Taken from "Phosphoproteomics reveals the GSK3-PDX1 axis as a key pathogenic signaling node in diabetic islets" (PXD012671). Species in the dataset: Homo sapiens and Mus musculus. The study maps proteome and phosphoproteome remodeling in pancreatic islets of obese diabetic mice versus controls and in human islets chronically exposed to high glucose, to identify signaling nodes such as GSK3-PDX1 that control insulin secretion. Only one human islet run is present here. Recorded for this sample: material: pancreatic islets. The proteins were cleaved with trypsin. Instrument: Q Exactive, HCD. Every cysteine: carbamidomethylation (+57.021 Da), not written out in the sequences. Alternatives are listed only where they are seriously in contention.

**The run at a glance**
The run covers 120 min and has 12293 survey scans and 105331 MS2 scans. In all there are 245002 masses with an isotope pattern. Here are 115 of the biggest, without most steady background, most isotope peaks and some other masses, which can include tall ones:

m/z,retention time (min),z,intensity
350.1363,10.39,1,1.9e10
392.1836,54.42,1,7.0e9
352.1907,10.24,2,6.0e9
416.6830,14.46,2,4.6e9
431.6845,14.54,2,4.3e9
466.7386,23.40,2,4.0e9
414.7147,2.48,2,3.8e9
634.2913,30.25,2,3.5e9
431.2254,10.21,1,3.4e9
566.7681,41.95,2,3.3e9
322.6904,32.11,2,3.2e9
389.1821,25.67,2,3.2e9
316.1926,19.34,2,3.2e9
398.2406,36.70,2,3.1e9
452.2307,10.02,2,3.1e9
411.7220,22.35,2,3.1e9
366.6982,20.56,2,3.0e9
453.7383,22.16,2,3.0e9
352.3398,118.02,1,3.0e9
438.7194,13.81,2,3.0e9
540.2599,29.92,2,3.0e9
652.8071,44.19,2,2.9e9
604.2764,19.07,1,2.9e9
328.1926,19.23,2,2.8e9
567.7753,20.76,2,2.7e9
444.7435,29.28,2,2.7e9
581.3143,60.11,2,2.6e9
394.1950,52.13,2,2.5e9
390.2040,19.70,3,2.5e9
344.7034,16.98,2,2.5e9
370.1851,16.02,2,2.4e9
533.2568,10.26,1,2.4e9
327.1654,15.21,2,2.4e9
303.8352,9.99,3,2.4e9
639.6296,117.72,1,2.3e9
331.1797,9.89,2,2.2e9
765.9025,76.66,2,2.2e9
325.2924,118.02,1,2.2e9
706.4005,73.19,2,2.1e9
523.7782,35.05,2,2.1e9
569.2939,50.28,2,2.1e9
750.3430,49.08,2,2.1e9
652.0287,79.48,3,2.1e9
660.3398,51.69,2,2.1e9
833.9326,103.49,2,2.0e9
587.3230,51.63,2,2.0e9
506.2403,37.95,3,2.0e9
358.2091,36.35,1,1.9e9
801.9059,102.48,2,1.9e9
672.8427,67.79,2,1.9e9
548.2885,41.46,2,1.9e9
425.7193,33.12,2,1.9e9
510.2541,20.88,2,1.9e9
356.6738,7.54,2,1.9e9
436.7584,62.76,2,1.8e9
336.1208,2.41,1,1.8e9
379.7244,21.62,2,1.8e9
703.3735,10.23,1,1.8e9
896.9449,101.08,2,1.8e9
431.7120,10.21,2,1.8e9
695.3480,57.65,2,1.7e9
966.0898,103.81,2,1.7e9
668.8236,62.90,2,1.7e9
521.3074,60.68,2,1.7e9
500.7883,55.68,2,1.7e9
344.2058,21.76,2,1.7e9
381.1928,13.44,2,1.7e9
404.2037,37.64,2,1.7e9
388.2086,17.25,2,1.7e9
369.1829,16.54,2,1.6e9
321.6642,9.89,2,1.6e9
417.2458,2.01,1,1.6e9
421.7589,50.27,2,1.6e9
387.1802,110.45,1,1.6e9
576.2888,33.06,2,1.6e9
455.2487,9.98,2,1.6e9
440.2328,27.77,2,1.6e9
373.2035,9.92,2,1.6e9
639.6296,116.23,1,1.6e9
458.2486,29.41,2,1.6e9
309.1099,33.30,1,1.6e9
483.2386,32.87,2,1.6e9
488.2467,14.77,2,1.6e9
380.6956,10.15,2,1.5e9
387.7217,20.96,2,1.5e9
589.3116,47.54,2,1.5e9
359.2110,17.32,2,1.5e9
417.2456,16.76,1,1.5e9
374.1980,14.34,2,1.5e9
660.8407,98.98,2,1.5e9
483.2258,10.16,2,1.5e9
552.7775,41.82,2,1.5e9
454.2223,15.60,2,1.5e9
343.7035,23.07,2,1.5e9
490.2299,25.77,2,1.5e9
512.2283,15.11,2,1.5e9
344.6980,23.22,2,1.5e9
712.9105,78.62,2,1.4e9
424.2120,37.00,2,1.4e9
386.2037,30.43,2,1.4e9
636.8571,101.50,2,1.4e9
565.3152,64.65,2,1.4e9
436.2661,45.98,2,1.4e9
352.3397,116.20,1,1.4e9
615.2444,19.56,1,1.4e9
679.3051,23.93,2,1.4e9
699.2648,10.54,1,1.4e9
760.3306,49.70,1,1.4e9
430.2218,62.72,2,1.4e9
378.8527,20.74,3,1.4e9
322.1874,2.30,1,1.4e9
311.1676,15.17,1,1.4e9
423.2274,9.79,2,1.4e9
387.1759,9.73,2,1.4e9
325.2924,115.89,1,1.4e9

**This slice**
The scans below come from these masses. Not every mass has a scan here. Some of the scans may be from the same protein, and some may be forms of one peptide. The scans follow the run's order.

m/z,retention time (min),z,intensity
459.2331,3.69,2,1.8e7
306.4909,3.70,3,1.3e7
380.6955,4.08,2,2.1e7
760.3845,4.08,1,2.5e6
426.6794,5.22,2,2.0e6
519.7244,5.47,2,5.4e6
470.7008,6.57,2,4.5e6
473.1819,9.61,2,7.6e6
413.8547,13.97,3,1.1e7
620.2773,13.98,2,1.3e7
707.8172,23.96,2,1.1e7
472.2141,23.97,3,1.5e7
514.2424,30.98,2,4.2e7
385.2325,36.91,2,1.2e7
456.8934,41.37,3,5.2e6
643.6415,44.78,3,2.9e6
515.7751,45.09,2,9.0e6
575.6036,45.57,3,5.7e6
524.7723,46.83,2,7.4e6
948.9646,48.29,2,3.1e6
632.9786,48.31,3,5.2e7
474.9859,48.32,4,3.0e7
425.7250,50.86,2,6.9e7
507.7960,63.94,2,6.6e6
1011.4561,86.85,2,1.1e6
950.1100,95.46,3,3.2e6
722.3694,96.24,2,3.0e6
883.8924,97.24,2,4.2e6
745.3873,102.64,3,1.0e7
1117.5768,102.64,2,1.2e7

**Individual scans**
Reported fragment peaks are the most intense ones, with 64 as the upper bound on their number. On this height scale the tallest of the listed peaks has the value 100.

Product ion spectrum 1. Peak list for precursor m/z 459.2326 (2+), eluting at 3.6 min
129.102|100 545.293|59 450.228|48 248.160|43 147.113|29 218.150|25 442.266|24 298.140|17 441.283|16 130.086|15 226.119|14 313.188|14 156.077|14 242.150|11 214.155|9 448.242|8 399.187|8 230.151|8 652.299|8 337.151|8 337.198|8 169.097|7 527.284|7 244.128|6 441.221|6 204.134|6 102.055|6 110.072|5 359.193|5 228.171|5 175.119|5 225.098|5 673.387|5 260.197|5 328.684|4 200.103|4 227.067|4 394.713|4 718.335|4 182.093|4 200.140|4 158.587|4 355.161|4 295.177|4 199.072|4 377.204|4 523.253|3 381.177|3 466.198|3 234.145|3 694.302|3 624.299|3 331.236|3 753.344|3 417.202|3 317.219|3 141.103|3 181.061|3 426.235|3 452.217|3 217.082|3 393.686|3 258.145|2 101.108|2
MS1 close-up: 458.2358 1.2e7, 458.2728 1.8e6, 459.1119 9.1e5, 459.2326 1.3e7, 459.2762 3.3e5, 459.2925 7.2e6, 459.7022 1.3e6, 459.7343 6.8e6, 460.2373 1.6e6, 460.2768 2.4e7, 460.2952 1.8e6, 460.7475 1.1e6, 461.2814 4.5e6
Assigned peaks: 147.113 (y1), 248.160 (y2), 377.204 (y3), 448.242 (y4), 545.293 (y5), 673.387 (y6), 337.198 (y6++), 394.713 (y7++), 129.102 (y1-H2O), 130.086 (y1-NH3), 230.151 (y2-H2O), 359.193 (y3-H2O), 527.284 (y5-H2O), 328.684 (y6-NH3++), 227.067 (b2-H2O), 355.161 (b3-H2O), 452.217 (b4-H2O), 523.253 (b5-H2O), 652.299 (b6-H2O), 753.344 (b7-H2O), 102.055 (a1), 217.082 (a2), 450.228 (precursor-H2O++), 141.103 (int PA-CO), 169.097 (int PA), 244.128 (int DK), 298.140 (int PAE), 399.187 (int PAET), 426.235 (int KPAE), 101.108 (K immonium)
Peptide call: EDKPAETK
P(correct): 99%
Also possible: n/a
Protein: LIM domain and actin-binding protein 1 (LIMA1, Q9UHB6)

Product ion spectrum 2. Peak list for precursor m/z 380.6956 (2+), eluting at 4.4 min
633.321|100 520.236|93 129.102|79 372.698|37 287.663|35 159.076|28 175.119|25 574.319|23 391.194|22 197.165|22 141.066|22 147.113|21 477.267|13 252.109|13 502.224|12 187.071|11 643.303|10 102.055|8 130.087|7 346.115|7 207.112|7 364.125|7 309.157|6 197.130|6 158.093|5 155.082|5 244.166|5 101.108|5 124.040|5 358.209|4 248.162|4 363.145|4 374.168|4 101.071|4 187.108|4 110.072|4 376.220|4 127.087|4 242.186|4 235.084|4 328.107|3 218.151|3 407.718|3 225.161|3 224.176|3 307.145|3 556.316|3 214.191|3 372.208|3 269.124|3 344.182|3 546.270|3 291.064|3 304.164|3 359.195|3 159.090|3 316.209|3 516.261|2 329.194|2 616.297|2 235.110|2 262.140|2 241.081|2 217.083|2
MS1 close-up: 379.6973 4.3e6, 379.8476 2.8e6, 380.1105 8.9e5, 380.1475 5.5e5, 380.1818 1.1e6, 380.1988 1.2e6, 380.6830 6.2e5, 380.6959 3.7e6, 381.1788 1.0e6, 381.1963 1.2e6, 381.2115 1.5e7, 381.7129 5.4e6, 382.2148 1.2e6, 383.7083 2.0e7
Assigned peaks: 147.113 (y1), 248.162 (y2), 376.220 (y3), 477.267 (y4), 574.319 (y5), 287.663 (y5++), 187.071 (b2), 129.102 (y1-H2O), 130.087 (y1-NH3), 358.209 (y3-H2O), 359.195 (y3-NH3), 159.076 (a2), 101.071 (Q immonium), 101.108 (K immonium), 102.055 (E immonium)
Peptide call: GEPTQTK
P(correct): 95%
Also possible: n/a
Protein: LIM domain and actin-binding protein 1 (LIMA1, Q9UHB6)

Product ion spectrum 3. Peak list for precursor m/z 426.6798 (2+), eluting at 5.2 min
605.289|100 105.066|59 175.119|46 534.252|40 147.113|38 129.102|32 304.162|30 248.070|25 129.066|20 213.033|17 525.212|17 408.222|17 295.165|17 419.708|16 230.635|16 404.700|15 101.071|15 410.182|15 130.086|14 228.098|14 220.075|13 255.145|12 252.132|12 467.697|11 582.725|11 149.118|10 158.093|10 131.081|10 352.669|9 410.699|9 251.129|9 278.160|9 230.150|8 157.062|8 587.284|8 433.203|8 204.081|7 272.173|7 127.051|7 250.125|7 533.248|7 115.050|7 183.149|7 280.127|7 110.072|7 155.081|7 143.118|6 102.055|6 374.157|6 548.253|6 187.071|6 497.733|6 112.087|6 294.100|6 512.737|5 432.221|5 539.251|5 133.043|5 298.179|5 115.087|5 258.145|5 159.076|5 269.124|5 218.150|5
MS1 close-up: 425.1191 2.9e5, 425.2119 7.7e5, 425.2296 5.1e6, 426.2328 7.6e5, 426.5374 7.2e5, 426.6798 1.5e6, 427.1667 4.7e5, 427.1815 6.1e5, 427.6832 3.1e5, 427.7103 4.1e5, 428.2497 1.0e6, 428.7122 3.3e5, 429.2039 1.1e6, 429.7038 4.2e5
Assigned peaks: 175.119 (y1), 304.162 (y2), 433.203 (y3), 534.252 (y4), 605.289 (y5), 248.070 (b2), 158.093 (y1-NH3), 587.284 (y5-H2O), 374.157 (y6-H2O++), 220.075 (a2), 102.055 (E immonium), 112.087 (R-NH3 immonium), 133.043 (C(cam) immonium)
Peptide call: SCATEER
P(correct): 98%
Also possible: n/a
Protein: NPC intracellular cholesterol transporter 1 (NPC1, O15118)

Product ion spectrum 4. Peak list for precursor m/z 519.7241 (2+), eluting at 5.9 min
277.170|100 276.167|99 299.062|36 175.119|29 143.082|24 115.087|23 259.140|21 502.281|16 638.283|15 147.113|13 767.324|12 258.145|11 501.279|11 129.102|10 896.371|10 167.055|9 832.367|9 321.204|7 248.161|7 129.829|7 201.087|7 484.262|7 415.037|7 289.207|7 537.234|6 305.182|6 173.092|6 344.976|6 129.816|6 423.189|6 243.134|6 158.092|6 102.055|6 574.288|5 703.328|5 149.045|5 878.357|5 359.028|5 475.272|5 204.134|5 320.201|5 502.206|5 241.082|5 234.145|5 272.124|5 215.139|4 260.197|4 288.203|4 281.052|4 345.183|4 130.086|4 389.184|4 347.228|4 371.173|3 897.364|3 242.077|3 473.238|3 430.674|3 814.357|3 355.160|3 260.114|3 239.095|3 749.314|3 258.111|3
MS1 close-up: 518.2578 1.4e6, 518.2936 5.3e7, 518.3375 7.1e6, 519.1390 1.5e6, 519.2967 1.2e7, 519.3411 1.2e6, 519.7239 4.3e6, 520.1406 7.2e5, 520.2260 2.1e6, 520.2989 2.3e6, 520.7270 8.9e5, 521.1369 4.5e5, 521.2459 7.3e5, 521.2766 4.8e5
Assigned peaks: 147.113 (y1), 423.189 (y3), 537.234 (y4), 638.283 (y5), 767.324 (y6), 896.371 (y7), 143.082 (b2), 272.124 (b3), 129.102 (y1-H2O), 130.086 (y1-NH3), 258.145 (y2-H2O), 473.238 (y4-CH4SO), 260.114 (y4-H2O++), 703.328 (y6-CH4SO), 749.314 (y6-H2O), 832.367 (y7-CH4SO), 878.357 (y7-H2O), 115.087 (a2), 102.055 (E immonium)
Peptide call: AAEETNM(ox)EK
P(correct): 99%
Also possible: n/a
Protein: LIM domain and actin-binding protein 1 (LIMA1, Q9UHB6)

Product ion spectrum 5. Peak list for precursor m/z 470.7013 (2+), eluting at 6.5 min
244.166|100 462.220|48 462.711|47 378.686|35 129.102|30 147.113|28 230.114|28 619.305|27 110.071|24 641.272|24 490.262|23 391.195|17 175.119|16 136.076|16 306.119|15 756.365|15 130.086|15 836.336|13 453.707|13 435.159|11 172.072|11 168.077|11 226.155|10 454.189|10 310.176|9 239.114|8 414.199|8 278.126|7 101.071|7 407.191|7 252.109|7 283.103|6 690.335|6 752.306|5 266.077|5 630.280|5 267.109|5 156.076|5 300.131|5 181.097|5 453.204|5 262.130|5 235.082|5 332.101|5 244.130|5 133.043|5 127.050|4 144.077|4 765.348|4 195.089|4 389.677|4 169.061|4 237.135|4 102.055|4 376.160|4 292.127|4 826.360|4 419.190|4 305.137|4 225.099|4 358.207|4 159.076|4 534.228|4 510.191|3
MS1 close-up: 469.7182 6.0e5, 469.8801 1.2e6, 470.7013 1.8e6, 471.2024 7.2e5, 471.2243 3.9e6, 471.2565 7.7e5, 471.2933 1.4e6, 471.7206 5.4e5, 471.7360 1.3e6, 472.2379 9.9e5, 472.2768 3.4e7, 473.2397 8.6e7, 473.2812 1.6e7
Assigned peaks: 147.113 (y1), 310.176 (y2), 641.272 (y5), 172.072 (b2), 300.131 (b3), 129.102 (y1-H2O), 130.086 (y1-NH3), 752.306 (y6-NH3), 283.103 (b3-NH3), 144.077 (a2), 101.071 (Q immonium), 133.043 (C(cam) immonium), 136.076 (Y immonium)
Peptide call: NGQGNCYK
P(correct): 99%
Also possible: n/a
Protein: Ribonuclease pancreatic (RNASE1, P07998)

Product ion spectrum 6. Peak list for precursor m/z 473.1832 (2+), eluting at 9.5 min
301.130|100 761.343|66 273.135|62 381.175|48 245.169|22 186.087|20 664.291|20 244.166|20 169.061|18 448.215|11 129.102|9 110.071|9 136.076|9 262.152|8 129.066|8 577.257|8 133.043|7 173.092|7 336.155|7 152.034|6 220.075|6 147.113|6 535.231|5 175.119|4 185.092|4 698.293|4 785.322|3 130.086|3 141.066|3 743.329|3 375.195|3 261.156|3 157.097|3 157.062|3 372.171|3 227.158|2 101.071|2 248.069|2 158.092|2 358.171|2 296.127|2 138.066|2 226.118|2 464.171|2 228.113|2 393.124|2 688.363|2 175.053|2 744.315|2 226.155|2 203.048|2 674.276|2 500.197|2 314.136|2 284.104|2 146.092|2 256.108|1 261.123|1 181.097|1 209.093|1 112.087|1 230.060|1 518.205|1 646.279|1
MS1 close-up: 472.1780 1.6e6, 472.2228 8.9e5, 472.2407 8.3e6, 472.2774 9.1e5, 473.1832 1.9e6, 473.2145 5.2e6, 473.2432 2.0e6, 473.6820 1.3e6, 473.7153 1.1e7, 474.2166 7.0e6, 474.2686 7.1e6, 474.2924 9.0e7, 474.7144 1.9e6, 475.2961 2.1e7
Assigned peaks: 147.113 (y1), 261.156 (y2), 375.195 (y3), 535.231 (y4), 698.293 (y5), 785.322 (y6), 248.069 (b2), 129.102 (y1-H2O), 130.086 (y1-NH3), 358.171 (y3-NH3), 518.205 (y4-NH3), 230.060 (b2-H2O), 393.124 (b3-H2O), 133.043 (a1), 220.075 (a2), 464.171 (precursor-H2O++), 136.076 (Y immonium)
Peptide call: CSYCNNK
P(correct): 90%
Also possible: n/a
Protein: LIM domain and actin-binding protein 1 (LIMA1, Q9UHB6)

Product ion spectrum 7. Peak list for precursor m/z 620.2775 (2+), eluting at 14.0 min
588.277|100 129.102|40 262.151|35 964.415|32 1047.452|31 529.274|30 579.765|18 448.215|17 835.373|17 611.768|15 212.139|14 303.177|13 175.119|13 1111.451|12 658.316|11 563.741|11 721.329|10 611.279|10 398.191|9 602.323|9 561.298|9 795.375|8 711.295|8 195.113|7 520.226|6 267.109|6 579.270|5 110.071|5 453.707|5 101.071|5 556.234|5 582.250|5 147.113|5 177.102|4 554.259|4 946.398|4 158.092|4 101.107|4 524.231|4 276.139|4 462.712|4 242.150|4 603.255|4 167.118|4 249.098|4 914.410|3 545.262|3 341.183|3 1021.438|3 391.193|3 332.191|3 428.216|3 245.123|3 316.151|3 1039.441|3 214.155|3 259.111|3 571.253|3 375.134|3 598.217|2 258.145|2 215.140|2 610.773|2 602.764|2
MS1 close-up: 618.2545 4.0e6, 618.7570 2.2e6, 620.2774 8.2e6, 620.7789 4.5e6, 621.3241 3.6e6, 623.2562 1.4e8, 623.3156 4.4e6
Assigned peaks: 175.119 (y1), 262.151 (y2), 391.193 (y3), 448.215 (y4), 561.298 (y5), 721.329 (y6), 835.373 (y7), 964.415 (y8), 1111.451 (y9), 556.234 (y9++), 276.139 (b2), 158.092 (y1-NH3), 245.123 (y2-NH3), 946.398 (y8-H2O), 1047.452 (y9-CH4SO), 524.231 (y9-CH4SO++), 212.139 (b2-CH4SO), 259.111 (b2-NH3), 341.183 (b3-CH4SO), 914.410 (b8-CH4SO), 101.107 (a1), 588.277 (precursor-CH4SO++), 611.768 (precursor-NH3++)
Peptide call: KM(ox)ENCLGESR
P(correct): 99%
Also possible: n/a
Protein: LIM domain and actin-binding protein 1 (LIMA1, Q9UHB6)

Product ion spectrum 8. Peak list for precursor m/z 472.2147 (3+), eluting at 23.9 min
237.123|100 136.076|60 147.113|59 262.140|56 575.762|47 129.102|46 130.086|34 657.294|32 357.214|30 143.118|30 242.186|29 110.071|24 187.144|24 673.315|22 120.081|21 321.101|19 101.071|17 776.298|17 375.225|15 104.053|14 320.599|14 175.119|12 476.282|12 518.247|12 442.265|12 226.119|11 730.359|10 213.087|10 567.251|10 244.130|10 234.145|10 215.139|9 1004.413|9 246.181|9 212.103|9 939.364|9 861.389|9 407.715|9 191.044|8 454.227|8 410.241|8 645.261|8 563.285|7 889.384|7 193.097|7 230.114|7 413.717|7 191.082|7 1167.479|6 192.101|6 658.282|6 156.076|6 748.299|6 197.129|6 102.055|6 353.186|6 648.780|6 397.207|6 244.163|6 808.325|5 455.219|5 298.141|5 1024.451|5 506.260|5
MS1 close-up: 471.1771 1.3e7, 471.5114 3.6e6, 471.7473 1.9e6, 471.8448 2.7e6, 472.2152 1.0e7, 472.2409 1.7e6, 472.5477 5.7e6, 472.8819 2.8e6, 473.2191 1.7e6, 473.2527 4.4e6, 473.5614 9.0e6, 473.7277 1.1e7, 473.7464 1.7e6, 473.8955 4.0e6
Assigned peaks: 147.113 (y1), 262.140 (y2), 375.225 (y3), 506.260 (y4), 563.285 (y5), 518.247 (y9++), 575.762 (y10++), 657.294 (y11++), 129.102 (y1-H2O), 130.086 (y1-NH3), 244.130 (y2-H2O), 357.214 (y3-H2O), 567.251 (y10-NH3++), 648.780 (y11-NH3++), 237.123 (a2), 104.053 (M immonium), 136.076 (Y immonium)
Peptide call: TYDRDNSGMIDK
P(correct): 99%
Also possible: n/a
Protein: Programmed cell death protein 6 (PDCD6, O75340)

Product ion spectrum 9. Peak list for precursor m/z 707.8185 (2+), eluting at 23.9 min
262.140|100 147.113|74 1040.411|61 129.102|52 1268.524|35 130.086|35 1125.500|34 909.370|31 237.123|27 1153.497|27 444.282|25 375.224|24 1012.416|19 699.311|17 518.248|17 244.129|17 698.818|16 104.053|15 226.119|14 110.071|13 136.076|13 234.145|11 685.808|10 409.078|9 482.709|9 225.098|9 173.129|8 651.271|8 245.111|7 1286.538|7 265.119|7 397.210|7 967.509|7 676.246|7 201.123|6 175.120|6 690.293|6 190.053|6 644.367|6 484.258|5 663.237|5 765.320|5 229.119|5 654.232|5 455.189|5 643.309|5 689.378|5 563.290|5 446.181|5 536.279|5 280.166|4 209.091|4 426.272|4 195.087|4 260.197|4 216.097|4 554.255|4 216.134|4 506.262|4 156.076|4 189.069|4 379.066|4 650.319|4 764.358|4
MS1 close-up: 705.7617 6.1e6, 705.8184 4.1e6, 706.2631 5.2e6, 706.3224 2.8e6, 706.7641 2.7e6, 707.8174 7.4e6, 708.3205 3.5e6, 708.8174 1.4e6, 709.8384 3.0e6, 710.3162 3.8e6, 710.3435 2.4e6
The same neutral mass as scan 8, at another charge and at about the same time. The peaks in common include that scan's y1, y2, y3, y4, y5 and y9++.
Assigned peaks: 147.113 (y1), 262.140 (y2), 375.224 (y3), 506.262 (y4), 563.290 (y5), 650.319 (y6), 764.358 (y7), 518.248 (y9++), 265.119 (b2), 651.271 (b5), 765.320 (b6), 909.370 (b8), 455.189 (b8++), 1040.411 (b9), 1153.497 (b10), 1268.524 (b11), 129.102 (y1-H2O), 130.086 (y1-NH3), 244.129 (y2-H2O), 245.111 (y2-NH3), 446.181 (b8-H2O++), 237.123 (a2), 1012.416 (a9), 1125.500 (a10), 698.818 (precursor-H2O++), 699.311 (precursor-NH3++), 189.069 (int GM), 201.123 (int ID-CO), 229.119 (int ID), 104.053 (M immonium), 136.076 (Y immonium)
Peptide call: TYDRDNSGMIDK
P(correct): 99%
Also possible: n/a
Protein: Programmed cell death protein 6 (PDCD6, O75340)

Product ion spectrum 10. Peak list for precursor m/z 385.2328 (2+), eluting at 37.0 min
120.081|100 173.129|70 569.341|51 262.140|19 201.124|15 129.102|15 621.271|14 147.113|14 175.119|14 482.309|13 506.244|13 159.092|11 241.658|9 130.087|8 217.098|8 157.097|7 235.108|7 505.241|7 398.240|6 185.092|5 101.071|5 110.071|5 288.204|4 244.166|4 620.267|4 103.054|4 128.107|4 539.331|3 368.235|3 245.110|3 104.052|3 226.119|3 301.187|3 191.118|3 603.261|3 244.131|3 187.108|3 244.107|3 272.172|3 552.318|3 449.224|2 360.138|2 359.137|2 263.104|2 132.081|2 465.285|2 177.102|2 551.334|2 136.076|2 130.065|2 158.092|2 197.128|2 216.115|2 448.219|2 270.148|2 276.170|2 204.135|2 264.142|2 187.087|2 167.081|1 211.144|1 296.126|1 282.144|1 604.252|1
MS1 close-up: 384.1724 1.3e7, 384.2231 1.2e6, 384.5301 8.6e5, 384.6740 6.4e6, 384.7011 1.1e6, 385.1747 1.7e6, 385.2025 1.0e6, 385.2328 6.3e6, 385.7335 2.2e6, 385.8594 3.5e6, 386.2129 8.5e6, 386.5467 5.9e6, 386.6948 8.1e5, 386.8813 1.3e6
Assigned peaks: 175.119 (y1), 288.204 (y2), 482.309 (y4), 241.658 (y4++), 569.341 (y5), 201.124 (b2), 158.092 (y1-NH3), 465.285 (y4-NH3), 551.334 (y5-H2O), 552.318 (y5-NH3), 276.170 (y5-H2O++), 270.148 (b3-H2O), 173.129 (a2), 282.144 (int SPP)
Peptide call: TVSPPIR
P(correct): 85%
Also possible: n/a
Protein: LIM domain and actin-binding protein 1 (LIMA1, Q9UHB6)

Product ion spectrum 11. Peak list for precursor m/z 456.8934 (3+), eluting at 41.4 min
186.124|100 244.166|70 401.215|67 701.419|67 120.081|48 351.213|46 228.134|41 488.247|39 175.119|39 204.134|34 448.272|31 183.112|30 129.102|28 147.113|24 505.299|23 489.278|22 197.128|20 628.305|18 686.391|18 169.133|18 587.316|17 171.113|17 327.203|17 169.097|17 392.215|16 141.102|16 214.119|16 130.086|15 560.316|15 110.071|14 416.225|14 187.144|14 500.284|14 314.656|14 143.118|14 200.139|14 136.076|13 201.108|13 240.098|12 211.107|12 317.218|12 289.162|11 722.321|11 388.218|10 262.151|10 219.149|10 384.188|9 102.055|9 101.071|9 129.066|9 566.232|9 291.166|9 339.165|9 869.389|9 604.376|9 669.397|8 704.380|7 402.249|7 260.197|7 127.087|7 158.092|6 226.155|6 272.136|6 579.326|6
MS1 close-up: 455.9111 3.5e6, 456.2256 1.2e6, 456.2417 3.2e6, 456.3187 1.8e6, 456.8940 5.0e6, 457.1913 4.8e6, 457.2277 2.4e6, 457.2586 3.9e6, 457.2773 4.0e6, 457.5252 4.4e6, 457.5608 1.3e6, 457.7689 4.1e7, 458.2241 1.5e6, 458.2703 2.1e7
Assigned peaks: 175.119 (y1), 401.215 (y3), 500.284 (y4), 704.380 (y6), 566.232 (b5), 722.321 (b7), 869.389 (b8), 158.092 (y1-NH3), 384.188 (y3-NH3), 101.071 (Q immonium), 102.055 (E immonium), 110.071 (H immonium), 120.081 (F immonium)
Peptide call: NQHGEVGFVPER
P(correct): 99%
Also possible: n/a
Protein: F-BAR and double SH3 domains protein 1 (FCHSD1, Q86WN1)
Another precursor seems to contribute: NVPVITGSK/2 at m/z 457.77, with 147.113 (y1), 214.119 (b2), 291.166 (y3), 392.215 (y4), 505.299 (y5), 701.419 (y7)

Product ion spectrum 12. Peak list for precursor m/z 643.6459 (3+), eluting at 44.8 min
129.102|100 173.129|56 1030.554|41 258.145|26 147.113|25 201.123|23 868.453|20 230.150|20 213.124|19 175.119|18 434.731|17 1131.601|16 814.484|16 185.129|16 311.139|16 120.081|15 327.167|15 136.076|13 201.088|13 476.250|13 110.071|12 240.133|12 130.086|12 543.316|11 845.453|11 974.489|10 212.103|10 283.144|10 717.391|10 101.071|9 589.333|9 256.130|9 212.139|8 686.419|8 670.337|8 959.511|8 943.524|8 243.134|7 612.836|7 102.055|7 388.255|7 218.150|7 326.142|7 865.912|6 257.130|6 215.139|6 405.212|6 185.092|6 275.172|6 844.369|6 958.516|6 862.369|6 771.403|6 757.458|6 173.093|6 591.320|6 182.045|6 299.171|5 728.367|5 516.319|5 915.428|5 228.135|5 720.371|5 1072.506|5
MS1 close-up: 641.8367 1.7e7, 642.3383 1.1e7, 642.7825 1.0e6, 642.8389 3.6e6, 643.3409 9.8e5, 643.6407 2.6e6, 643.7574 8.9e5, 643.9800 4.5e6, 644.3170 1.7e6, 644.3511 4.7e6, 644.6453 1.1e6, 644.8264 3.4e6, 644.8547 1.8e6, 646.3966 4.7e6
Assigned peaks: 175.119 (y1), 591.320 (y5), 728.367 (y6), 1072.506 (y10), 670.337 (y13++), 102.055 (E immonium), 110.071 (H immonium)
Peptide call: KW(diox)ENPGLGAESHTDSLR
P(correct): 40%
Also possible: n/a
Protein: LIM domain and actin-binding protein 1 (LIMA1, Q9UHB6), if the peptide is right

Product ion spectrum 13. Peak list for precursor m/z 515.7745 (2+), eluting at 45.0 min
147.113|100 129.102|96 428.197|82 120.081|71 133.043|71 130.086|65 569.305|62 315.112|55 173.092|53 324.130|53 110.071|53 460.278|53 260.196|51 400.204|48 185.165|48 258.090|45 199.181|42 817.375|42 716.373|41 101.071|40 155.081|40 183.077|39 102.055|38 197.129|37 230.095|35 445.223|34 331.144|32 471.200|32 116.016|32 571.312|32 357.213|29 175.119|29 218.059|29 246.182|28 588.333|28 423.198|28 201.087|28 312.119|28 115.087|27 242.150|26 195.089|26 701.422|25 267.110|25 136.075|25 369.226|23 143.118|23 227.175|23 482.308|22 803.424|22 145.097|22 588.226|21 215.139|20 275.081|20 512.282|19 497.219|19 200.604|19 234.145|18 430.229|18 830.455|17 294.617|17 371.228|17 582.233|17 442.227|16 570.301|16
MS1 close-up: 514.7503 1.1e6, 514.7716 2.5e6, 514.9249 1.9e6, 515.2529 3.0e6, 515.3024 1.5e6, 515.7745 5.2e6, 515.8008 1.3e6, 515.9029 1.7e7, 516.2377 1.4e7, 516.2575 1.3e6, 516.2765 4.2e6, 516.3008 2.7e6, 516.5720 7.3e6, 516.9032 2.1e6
Assigned peaks: 147.113 (y1), 830.455 (y7), 201.087 (b2), 442.227 (b4), 129.102 (y1-H2O), 130.086 (y1-NH3), 371.228 (y3-H2O), 571.312 (y5-H2O), 183.077 (b2-H2O), 102.055 (a1), 173.092 (a2), 101.071 (Q immonium)
Peptide call: EALQAELEK
P(correct): 80%
Also possible: EALQAEELK 5%
Two adjacent residues could be the other way round.
Protein: Coiled-coil domain-containing protein 88B (CCDC88B, A6NC98), if the peptide is right

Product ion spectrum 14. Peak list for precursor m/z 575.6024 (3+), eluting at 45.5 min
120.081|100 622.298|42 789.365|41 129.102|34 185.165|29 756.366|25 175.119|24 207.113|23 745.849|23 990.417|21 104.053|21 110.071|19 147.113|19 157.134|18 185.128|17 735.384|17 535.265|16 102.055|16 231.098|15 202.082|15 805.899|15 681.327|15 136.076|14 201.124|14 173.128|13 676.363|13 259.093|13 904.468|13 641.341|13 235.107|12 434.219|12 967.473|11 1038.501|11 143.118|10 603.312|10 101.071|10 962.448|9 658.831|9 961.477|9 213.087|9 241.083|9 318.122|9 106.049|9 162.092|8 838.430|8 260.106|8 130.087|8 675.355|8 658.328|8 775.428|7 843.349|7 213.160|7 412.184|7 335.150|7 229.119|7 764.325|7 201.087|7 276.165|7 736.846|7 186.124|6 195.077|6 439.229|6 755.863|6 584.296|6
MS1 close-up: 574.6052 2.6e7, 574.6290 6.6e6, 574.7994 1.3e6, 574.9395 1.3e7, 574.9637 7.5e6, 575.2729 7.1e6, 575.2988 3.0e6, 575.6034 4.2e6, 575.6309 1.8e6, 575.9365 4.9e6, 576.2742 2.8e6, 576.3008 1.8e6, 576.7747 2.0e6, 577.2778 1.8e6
Assigned peaks: 175.119 (y1), 335.150 (y2), 434.219 (y3), 535.265 (y4), 622.298 (y5), 735.384 (y6), 961.477 (y8), 681.327 (y11++), 745.849 (y12++), 789.365 (y13++), 235.107 (b2), 764.325 (b6), 990.417 (b8), 318.122 (y2-NH3), 736.846 (y12-H2O++), 207.113 (a2), 173.128 (int LS-CO), 201.124 (int LS), 213.087 (int DP), 231.098 (int EE-CO), 241.083 (int EE-H2O), 259.093 (int EE), 260.106 (int VC), 102.055 (E immonium), 120.081 (F immonium)
Peptide call: FSEERDPELSTVCR
P(correct): 99%
Also possible: n/a
Protein: tRNA-uridine aminocarboxypropyltransferase 2 (DTWD2, Q8NBA8)

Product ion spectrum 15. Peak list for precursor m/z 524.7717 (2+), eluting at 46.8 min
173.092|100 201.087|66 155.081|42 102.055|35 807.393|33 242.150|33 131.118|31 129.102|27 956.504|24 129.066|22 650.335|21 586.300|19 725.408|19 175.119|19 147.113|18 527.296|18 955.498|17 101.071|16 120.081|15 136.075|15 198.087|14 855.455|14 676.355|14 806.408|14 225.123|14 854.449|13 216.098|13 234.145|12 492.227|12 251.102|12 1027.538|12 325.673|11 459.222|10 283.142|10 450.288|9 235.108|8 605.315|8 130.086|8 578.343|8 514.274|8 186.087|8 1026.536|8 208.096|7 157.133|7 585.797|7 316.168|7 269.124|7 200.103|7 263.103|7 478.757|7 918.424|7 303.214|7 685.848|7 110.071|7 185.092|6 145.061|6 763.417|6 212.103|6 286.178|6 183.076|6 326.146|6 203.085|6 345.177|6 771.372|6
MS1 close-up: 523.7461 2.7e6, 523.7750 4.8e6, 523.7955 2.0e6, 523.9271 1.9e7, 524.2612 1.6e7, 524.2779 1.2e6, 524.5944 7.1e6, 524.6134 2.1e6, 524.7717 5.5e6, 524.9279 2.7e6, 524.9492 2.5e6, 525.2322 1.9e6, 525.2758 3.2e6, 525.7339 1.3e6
Assigned peaks: 147.113 (y1), 234.145 (y2), 492.227 (y4), 605.315 (y5), 676.355 (y6), 807.393 (y7), 242.150 (b2), 129.102 (y1-H2O), 130.086 (y1-NH3), 345.177 (y3-H2O), 918.424 (y8-NH3), 459.222 (y8-H2O++), 225.123 (b2-NH3), 101.071 (Q immonium), 102.055 (E immonium)
Peptide call: LQMAIEESK
P(correct): 99%
Also possible: n/a
Protein: Epsin-1 (EPN1, Q9Y6I3)

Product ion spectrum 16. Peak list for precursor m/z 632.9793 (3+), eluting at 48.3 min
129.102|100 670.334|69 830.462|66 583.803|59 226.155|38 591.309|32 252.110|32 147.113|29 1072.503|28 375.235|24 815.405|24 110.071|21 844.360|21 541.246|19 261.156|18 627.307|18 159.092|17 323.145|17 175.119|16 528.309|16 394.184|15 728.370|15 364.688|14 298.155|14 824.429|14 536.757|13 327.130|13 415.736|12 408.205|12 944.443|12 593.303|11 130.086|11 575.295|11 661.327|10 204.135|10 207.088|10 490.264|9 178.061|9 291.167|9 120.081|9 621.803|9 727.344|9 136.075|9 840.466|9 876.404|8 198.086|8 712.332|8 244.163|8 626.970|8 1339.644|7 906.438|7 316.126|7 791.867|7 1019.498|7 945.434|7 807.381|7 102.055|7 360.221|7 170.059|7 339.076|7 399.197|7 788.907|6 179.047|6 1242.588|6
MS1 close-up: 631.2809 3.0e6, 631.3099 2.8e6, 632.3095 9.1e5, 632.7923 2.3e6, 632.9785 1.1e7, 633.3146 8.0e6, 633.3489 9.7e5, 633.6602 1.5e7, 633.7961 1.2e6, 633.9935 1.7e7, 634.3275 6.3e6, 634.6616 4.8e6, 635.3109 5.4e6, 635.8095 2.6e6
Assigned peaks: 175.119 (y1), 375.235 (y3), 490.264 (y4), 591.309 (y5), 728.370 (y6), 364.688 (y6++), 815.405 (y7), 408.205 (y7++), 944.443 (y8), 1072.503 (y10), 536.757 (y10++), 593.303 (y11++), 1242.588 (y12), 621.803 (y12++), 1339.644 (y13), 670.334 (y13++), 727.344 (y14++), 791.867 (y15++), 712.332 (b6), 399.197 (y7-H2O++), 661.327 (y13-H2O++), 876.404 (y16-NH3++), 298.155 (b2-NH3), 541.246 (b4-NH3), 626.970 (precursor-H2O+++), 627.307 (precursor-NH3+++), 316.126 (int WE), 102.055 (E immonium), 110.071 (H immonium), 159.092 (W immonium)
Peptide call: KWENPGLGAESHTDSLR
P(correct): 99%
Also possible: n/a
Protein: LIM domain and actin-binding protein 1 (LIMA1, Q9UHB6)

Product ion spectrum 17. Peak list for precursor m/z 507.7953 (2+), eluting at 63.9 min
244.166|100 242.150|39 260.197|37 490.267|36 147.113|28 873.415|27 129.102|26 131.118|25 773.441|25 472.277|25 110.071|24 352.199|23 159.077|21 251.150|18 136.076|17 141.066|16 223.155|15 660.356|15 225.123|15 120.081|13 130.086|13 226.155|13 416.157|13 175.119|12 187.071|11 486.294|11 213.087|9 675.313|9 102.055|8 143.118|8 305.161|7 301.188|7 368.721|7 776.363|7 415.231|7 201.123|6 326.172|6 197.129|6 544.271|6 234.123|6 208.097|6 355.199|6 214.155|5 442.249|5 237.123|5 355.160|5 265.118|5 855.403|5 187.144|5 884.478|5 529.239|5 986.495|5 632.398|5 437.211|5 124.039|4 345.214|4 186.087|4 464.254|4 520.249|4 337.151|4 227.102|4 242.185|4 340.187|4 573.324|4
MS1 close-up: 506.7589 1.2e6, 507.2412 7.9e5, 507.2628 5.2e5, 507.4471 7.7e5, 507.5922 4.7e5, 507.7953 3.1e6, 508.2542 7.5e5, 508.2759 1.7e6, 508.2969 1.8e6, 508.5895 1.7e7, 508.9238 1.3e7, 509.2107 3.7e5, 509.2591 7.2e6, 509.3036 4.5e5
Assigned peaks: 147.113 (y1), 260.197 (y2), 472.277 (y4), 573.324 (y5), 660.356 (y6), 773.441 (y7), 242.150 (b2), 129.102 (y1-H2O), 130.086 (y1-NH3), 242.185 (y2-H2O), 884.478 (y8-NH3), 442.249 (y8-H2O++), 225.123 (b2-NH3), 214.155 (a2), 326.172 (int PDI)
Peptide call: LQISTPDIK
P(correct): 99%
Also possible: n/a
Protein: Interferon regulatory factor 6 (IRF6, O14896)
Another precursor seems to contribute: GETIHIPTMENGPK/3 at m/z 508.59, with 187.071 (b2), 244.166 (y2), 301.188 (y3), 415.231 (y4), 544.271 (y5), 675.313 (y6), 776.363 (y7), 873.415 (y8), 986.495 (y9)

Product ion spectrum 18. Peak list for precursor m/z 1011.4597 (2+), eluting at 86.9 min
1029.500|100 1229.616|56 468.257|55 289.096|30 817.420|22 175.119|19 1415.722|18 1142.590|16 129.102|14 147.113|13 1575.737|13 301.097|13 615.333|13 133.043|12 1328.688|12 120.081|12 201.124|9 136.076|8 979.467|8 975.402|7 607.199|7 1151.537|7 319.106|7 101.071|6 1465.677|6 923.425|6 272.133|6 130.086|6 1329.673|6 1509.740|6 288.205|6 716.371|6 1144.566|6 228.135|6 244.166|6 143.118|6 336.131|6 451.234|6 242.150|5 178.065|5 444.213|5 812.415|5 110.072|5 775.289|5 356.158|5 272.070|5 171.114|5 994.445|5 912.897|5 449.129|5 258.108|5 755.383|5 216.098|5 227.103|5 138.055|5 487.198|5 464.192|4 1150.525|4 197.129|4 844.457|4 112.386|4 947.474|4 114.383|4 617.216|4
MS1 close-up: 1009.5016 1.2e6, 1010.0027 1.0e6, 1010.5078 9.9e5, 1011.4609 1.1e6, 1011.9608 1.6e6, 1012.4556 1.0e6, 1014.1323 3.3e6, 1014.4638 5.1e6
Assigned peaks: 175.119 (y1), 272.133 (y2), 468.257 (y4), 615.333 (y5), 716.371 (y6), 817.420 (y7), 1029.500 (y9), 1142.590 (y10), 1229.616 (y11), 1328.688 (y12), 1415.722 (y13), 1575.737 (y14), 319.106 (b3), 607.199 (b5), 451.234 (y4-NH3), 923.425 (y16-H2O++), 301.097 (b3-H2O), 775.289 (b7-H2O), 975.402 (b9-H2O), 197.129 (int PV), 201.124 (int SL), 289.096 (int CQ), 449.129 (int CQC), 101.071 (Q immonium), 120.081 (F immonium), 133.043 (C(cam) immonium)
Peptide call: GTCQCSVSLPDTTFPVD(-h2o)R
P(correct): 90%
Also possible: n/a
Protein: Olfactomedin-4 (OLFM4, Q6UX06)

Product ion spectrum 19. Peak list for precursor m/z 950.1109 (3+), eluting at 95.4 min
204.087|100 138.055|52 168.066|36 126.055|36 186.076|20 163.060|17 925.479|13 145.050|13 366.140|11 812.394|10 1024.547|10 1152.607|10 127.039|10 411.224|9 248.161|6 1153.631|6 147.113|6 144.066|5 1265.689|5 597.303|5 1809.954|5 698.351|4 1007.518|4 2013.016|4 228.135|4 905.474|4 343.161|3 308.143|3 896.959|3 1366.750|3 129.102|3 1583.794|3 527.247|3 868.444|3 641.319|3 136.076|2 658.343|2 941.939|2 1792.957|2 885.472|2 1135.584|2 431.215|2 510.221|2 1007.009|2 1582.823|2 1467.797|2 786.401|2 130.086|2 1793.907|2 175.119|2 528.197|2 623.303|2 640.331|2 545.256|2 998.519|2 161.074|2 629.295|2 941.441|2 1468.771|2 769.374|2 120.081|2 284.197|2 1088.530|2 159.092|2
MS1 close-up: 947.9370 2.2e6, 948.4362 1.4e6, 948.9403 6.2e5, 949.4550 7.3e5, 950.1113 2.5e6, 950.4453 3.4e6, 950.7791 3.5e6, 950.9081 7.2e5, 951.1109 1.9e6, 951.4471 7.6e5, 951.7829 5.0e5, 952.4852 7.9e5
Assigned peaks: 147.113 (y1), 248.161 (y2), 411.224 (y3), 597.303 (y4), 698.351 (y5), 812.394 (y6), 925.479 (y7), 1024.547 (y8), 1152.607 (y9), 1265.689 (y10), 1366.750 (y11), 1467.797 (y12), 1582.823 (y13), 228.135 (b2), 343.161 (b3), 545.256 (b5), 658.343 (b6), 786.401 (b7), 885.472 (b8), 129.102 (y1-H2O), 130.086 (y1-NH3), 1007.518 (y8-NH3), 1135.584 (y9-NH3), 527.247 (b5-H2O), 640.331 (b6-H2O), 641.319 (b6-NH3), 769.374 (b7-NH3), 868.444 (b8-NH3), 138.055 (HexNAc fragment oxonium), 144.066 (HexNAc fragment oxonium), 168.066 (HexNAc-2H2O oxonium), 186.076 (HexNAc-H2O oxonium), 204.087 (HexNAc oxonium), 366.140 (HexHexNAc oxonium), 528.197 (Hex2HexNAc oxonium), 905.474 (Y0++), 1007.009 (Y1++), 1809.954 (Y0), 2013.016 (Y1), 431.215 (int DTTL), 136.076 (Y immonium), 159.092 (W immonium)
Peptide call: LNDTTLQVLNTWYTK carrying about 1038 Da of N-glycan of unsettled composition
P(correct): 90%
Also possible: n/a
Protein: Olfactomedin-4 (OLFM4, Q6UX06)

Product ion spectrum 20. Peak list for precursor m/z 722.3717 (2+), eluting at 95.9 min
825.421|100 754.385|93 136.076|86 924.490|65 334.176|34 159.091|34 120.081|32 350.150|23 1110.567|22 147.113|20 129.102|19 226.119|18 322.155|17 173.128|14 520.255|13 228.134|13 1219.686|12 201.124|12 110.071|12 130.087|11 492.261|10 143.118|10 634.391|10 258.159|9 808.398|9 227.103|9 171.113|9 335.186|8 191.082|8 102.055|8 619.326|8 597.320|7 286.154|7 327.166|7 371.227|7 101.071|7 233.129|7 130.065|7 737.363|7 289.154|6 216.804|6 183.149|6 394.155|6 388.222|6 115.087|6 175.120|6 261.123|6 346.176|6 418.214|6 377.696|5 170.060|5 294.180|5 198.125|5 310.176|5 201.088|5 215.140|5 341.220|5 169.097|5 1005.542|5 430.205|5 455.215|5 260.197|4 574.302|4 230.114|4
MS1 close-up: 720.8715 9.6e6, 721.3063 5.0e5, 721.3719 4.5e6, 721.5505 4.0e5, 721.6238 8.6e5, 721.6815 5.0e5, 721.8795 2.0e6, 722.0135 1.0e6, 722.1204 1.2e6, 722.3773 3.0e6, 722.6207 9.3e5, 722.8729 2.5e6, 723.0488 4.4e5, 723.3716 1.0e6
Assigned peaks: 175.120 (y1), 430.205 (y4), 754.385 (y7), 377.696 (y7++), 825.421 (y8), 924.490 (y9), 1110.567 (y10), 171.113 (b2), 334.176 (b3), 520.255 (b4), 619.326 (b5), 737.363 (y7-NH3), 808.398 (y8-NH3), 143.118 (a2), 492.261 (a4), 169.097 (int AP), 228.134 (int LN), 258.159 (int WV-CO), 286.154 (int WV), 322.155 (int YW-CO), 350.150 (int YW), 136.076 (Y immonium), 159.091 (W immonium)
Peptide call: GLYWVAPLNTD(-h2o)GR
P(correct): 65%
Also possible: GLYWVAPLNT(-h2o)DGR 20%
Too few site-determining ions to place the modification firmly.
Protein: Olfactomedin-4 (OLFM4, Q6UX06)

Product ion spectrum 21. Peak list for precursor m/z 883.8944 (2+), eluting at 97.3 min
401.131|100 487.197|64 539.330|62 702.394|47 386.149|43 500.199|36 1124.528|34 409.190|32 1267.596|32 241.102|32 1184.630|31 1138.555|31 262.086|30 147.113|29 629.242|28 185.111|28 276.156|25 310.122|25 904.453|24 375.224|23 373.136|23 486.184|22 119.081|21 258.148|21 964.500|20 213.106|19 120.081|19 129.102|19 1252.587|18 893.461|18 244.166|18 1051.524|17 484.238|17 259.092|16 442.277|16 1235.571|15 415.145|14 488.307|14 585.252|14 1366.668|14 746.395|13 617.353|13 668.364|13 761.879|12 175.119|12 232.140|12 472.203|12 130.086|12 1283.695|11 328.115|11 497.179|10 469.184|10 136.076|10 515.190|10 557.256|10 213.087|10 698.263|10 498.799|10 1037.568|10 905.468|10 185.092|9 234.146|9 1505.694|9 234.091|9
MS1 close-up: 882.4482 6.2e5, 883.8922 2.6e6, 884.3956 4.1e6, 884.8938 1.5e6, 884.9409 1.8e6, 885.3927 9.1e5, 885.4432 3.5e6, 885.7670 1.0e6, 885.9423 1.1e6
Assigned peaks: 147.113 (y1), 276.156 (y2), 375.224 (y3), 488.307 (y4), 617.353 (y5), 746.395 (y6), 893.461 (y7), 964.500 (y8), 1124.528 (y9), 1252.587 (y10), 1505.694 (y13), 262.086 (b2), 515.190 (b5), 129.102 (y1-H2O), 130.086 (y1-NH3), 258.148 (y2-H2O), 1235.571 (y10-NH3), 497.179 (b5-H2O), 234.091 (a2), 487.197 (a5), 120.081 (F immonium)
Peptide call: TCD(-h2o)GVQCAFEELVEK
P(correct): 85%
Also possible: n/a
Protein: Ras-related protein Rab-18 (RAB18, Q9NP72)

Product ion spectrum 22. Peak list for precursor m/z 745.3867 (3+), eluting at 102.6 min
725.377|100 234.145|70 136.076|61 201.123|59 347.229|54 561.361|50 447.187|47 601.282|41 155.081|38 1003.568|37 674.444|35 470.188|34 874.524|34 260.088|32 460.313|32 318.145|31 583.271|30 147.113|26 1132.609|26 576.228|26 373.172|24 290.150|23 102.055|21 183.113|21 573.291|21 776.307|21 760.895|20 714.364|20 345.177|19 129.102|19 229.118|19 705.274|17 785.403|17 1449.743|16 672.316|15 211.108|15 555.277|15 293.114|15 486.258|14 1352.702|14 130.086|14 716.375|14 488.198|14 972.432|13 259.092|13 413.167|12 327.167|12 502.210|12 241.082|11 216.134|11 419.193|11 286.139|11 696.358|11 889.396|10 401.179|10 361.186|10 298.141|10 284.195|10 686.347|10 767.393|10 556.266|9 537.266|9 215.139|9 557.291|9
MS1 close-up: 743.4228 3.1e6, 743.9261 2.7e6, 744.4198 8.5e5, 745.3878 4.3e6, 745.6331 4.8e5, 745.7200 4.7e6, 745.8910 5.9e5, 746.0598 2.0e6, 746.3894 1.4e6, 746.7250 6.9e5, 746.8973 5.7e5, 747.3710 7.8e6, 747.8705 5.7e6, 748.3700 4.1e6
Assigned peaks: 147.113 (y1), 234.145 (y2), 347.229 (y3), 460.313 (y4), 561.361 (y5), 674.444 (y6), 874.524 (y8), 1003.568 (y9), 1132.609 (y10), 1352.702 (y12), 1449.743 (y13), 725.377 (y13++), 760.895 (y14++), 229.118 (b2), 488.198 (b5), 601.282 (b6), 714.364 (b7), 785.403 (b8), 129.102 (y1-H2O), 130.086 (y1-NH3), 216.134 (y2-H2O), 716.375 (y13-H2O++), 211.108 (b2-H2O), 298.141 (b3-H2O), 413.167 (b4-H2O), 470.188 (b5-H2O), 583.271 (b6-H2O), 696.358 (b7-H2O), 767.393 (b8-H2O), 102.055 (a1), 201.123 (a2), 573.291 (a6), 155.081 (int PG), 215.139 (int LT), 241.082 (int EE-H2O), 259.092 (int EE), 260.088 (int SDG), 284.195 (int GII), 286.139 (int DGI), 293.114 (int YE), 318.145 (int PGY), 373.172 (int SDGI), 447.187 (int PGYE), 576.228 (int PGYEE), 705.274 (int PGYEEE), 136.076 (Y immonium)
Peptide call: EVSDGIIAPGYEEEALTILSK
P(correct): 99%
Also possible: n/a
Protein: Bifunctional purine biosynthesis protein ATIC (ATIC, P31939)

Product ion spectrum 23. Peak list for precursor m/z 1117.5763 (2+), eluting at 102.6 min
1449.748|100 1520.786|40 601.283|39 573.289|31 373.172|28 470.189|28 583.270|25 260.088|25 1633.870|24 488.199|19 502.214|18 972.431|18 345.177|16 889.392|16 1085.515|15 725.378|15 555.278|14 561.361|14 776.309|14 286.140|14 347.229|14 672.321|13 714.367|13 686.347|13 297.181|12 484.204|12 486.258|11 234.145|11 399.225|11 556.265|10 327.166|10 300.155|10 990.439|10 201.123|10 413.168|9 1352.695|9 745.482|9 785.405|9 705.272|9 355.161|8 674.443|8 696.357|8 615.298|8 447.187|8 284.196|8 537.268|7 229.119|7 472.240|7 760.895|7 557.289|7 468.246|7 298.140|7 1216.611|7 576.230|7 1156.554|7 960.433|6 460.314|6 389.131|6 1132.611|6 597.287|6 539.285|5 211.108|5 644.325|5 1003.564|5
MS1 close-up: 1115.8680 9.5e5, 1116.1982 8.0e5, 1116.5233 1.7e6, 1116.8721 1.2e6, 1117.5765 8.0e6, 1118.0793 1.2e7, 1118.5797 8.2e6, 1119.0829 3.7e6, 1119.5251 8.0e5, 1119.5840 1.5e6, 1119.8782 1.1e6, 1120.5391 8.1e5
The same neutral mass as scan 22, in a different charge state and at about the same time. Shared peaks include that scan's y5, y6, y9, y10, y12, y13, y13++ and y14++.
Assigned peaks: 234.145 (y2), 347.229 (y3), 460.314 (y4), 561.361 (y5), 674.443 (y6), 745.482 (y7), 1003.564 (y9), 1132.611 (y10), 1352.695 (y12), 1449.748 (y13), 725.378 (y13++), 1520.786 (y14), 760.895 (y14++), 1633.870 (y15), 229.119 (b2), 488.199 (b5), 601.283 (b6), 714.367 (b7), 785.405 (b8), 211.108 (b2-H2O), 298.140 (b3-H2O), 413.168 (b4-H2O), 470.189 (b5-H2O), 583.270 (b6-H2O), 696.357 (b7-H2O), 201.123 (a2), 573.289 (a6), 260.088 (int SDG), 284.196 (int GII), 286.140 (int DGI), 373.172 (int SDGI), 399.225 (int DGII), 447.187 (int PGYE), 576.230 (int PGYEE), 705.272 (int PGYEEE)
Peptide call: EVSDGIIAPGYEEEALTILSK
P(correct): 99%
Also possible: n/a
Protein: Bifunctional purine biosynthesis protein ATIC (ATIC, P31939)

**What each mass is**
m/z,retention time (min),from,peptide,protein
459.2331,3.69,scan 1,EDKPAETK,LIMA1
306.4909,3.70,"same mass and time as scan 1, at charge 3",EDKPAETK,LIMA1
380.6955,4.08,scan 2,GEPTQTK,LIMA1
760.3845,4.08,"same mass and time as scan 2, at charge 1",GEPTQTK,LIMA1
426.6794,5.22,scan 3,SCATEER,NPC1
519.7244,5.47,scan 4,AAEETNM(ox)EK,LIMA1
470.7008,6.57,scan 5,NGQGNCYK,RNASE1
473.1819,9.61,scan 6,CSYCNNK,LIMA1
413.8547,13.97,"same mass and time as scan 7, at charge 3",KM(ox)ENCLGESR,LIMA1
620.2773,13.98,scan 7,KM(ox)ENCLGESR,LIMA1
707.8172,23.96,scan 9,TYDRDNSGMIDK,PDCD6
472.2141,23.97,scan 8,TYDRDNSGMIDK,PDCD6
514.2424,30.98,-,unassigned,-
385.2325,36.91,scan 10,TVSPPIR,LIMA1
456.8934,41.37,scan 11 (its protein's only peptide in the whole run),NQHGEVGFVPER,FCHSD1 (rests on one peptide)
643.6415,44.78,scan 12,KW(diox)ENPGLGAESHTDSLR (only a guess),"LIMA1, if the peptide is right"
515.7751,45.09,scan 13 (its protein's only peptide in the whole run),EALQAELEK (uncertain),"CCDC88B, if the peptide is right (rests on one peptide)"
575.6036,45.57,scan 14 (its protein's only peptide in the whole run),FSEERDPELSTVCR,DTWD2 (rests on one peptide)
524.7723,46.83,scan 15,LQMAIEESK,EPN1
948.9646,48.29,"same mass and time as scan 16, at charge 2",KWENPGLGAESHTDSLR,LIMA1
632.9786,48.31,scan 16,KWENPGLGAESHTDSLR,LIMA1
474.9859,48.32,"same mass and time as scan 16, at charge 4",KWENPGLGAESHTDSLR,LIMA1
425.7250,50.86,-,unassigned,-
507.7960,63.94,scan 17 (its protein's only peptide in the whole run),LQISTPDIK,IRF6 (rests on one peptide)
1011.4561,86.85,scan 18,GTCQCSVSLPDTTFPVD(-h2o)R,OLFM4
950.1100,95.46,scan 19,LNDTTLQVLNTWYTK carrying about 1038 Da of N-glycan of unsettled composition,OLFM4
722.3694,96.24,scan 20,GLYWVAPLNTD(-h2o)GR (site uncertain),OLFM4
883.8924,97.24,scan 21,TCD(-h2o)GVQCAFEELVEK,RAB18
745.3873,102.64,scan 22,EVSDGIIAPGYEEEALTILSK,ATIC
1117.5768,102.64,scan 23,EVSDGIIAPGYEEEALTILSK,ATIC

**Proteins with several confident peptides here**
- Scans 1, 2, 4, 6, 7, 10 and 16: 7 peptides of LIM domain and actin-binding protein 1 (LIMA1, Q9UHB6). These scans cover residues 44-52, 75-91, 160-169, 204-210, 417-423, 519-526 and 607-613 of its 759 residues. Scan 12 may belong here too.
- Scans 18, 19 and 20: 3 peptides of Olfactomedin-4 (OLFM4, Q6UX06). These scans cover residues 81-98, 286-298 and 410-424 of its 510 residues.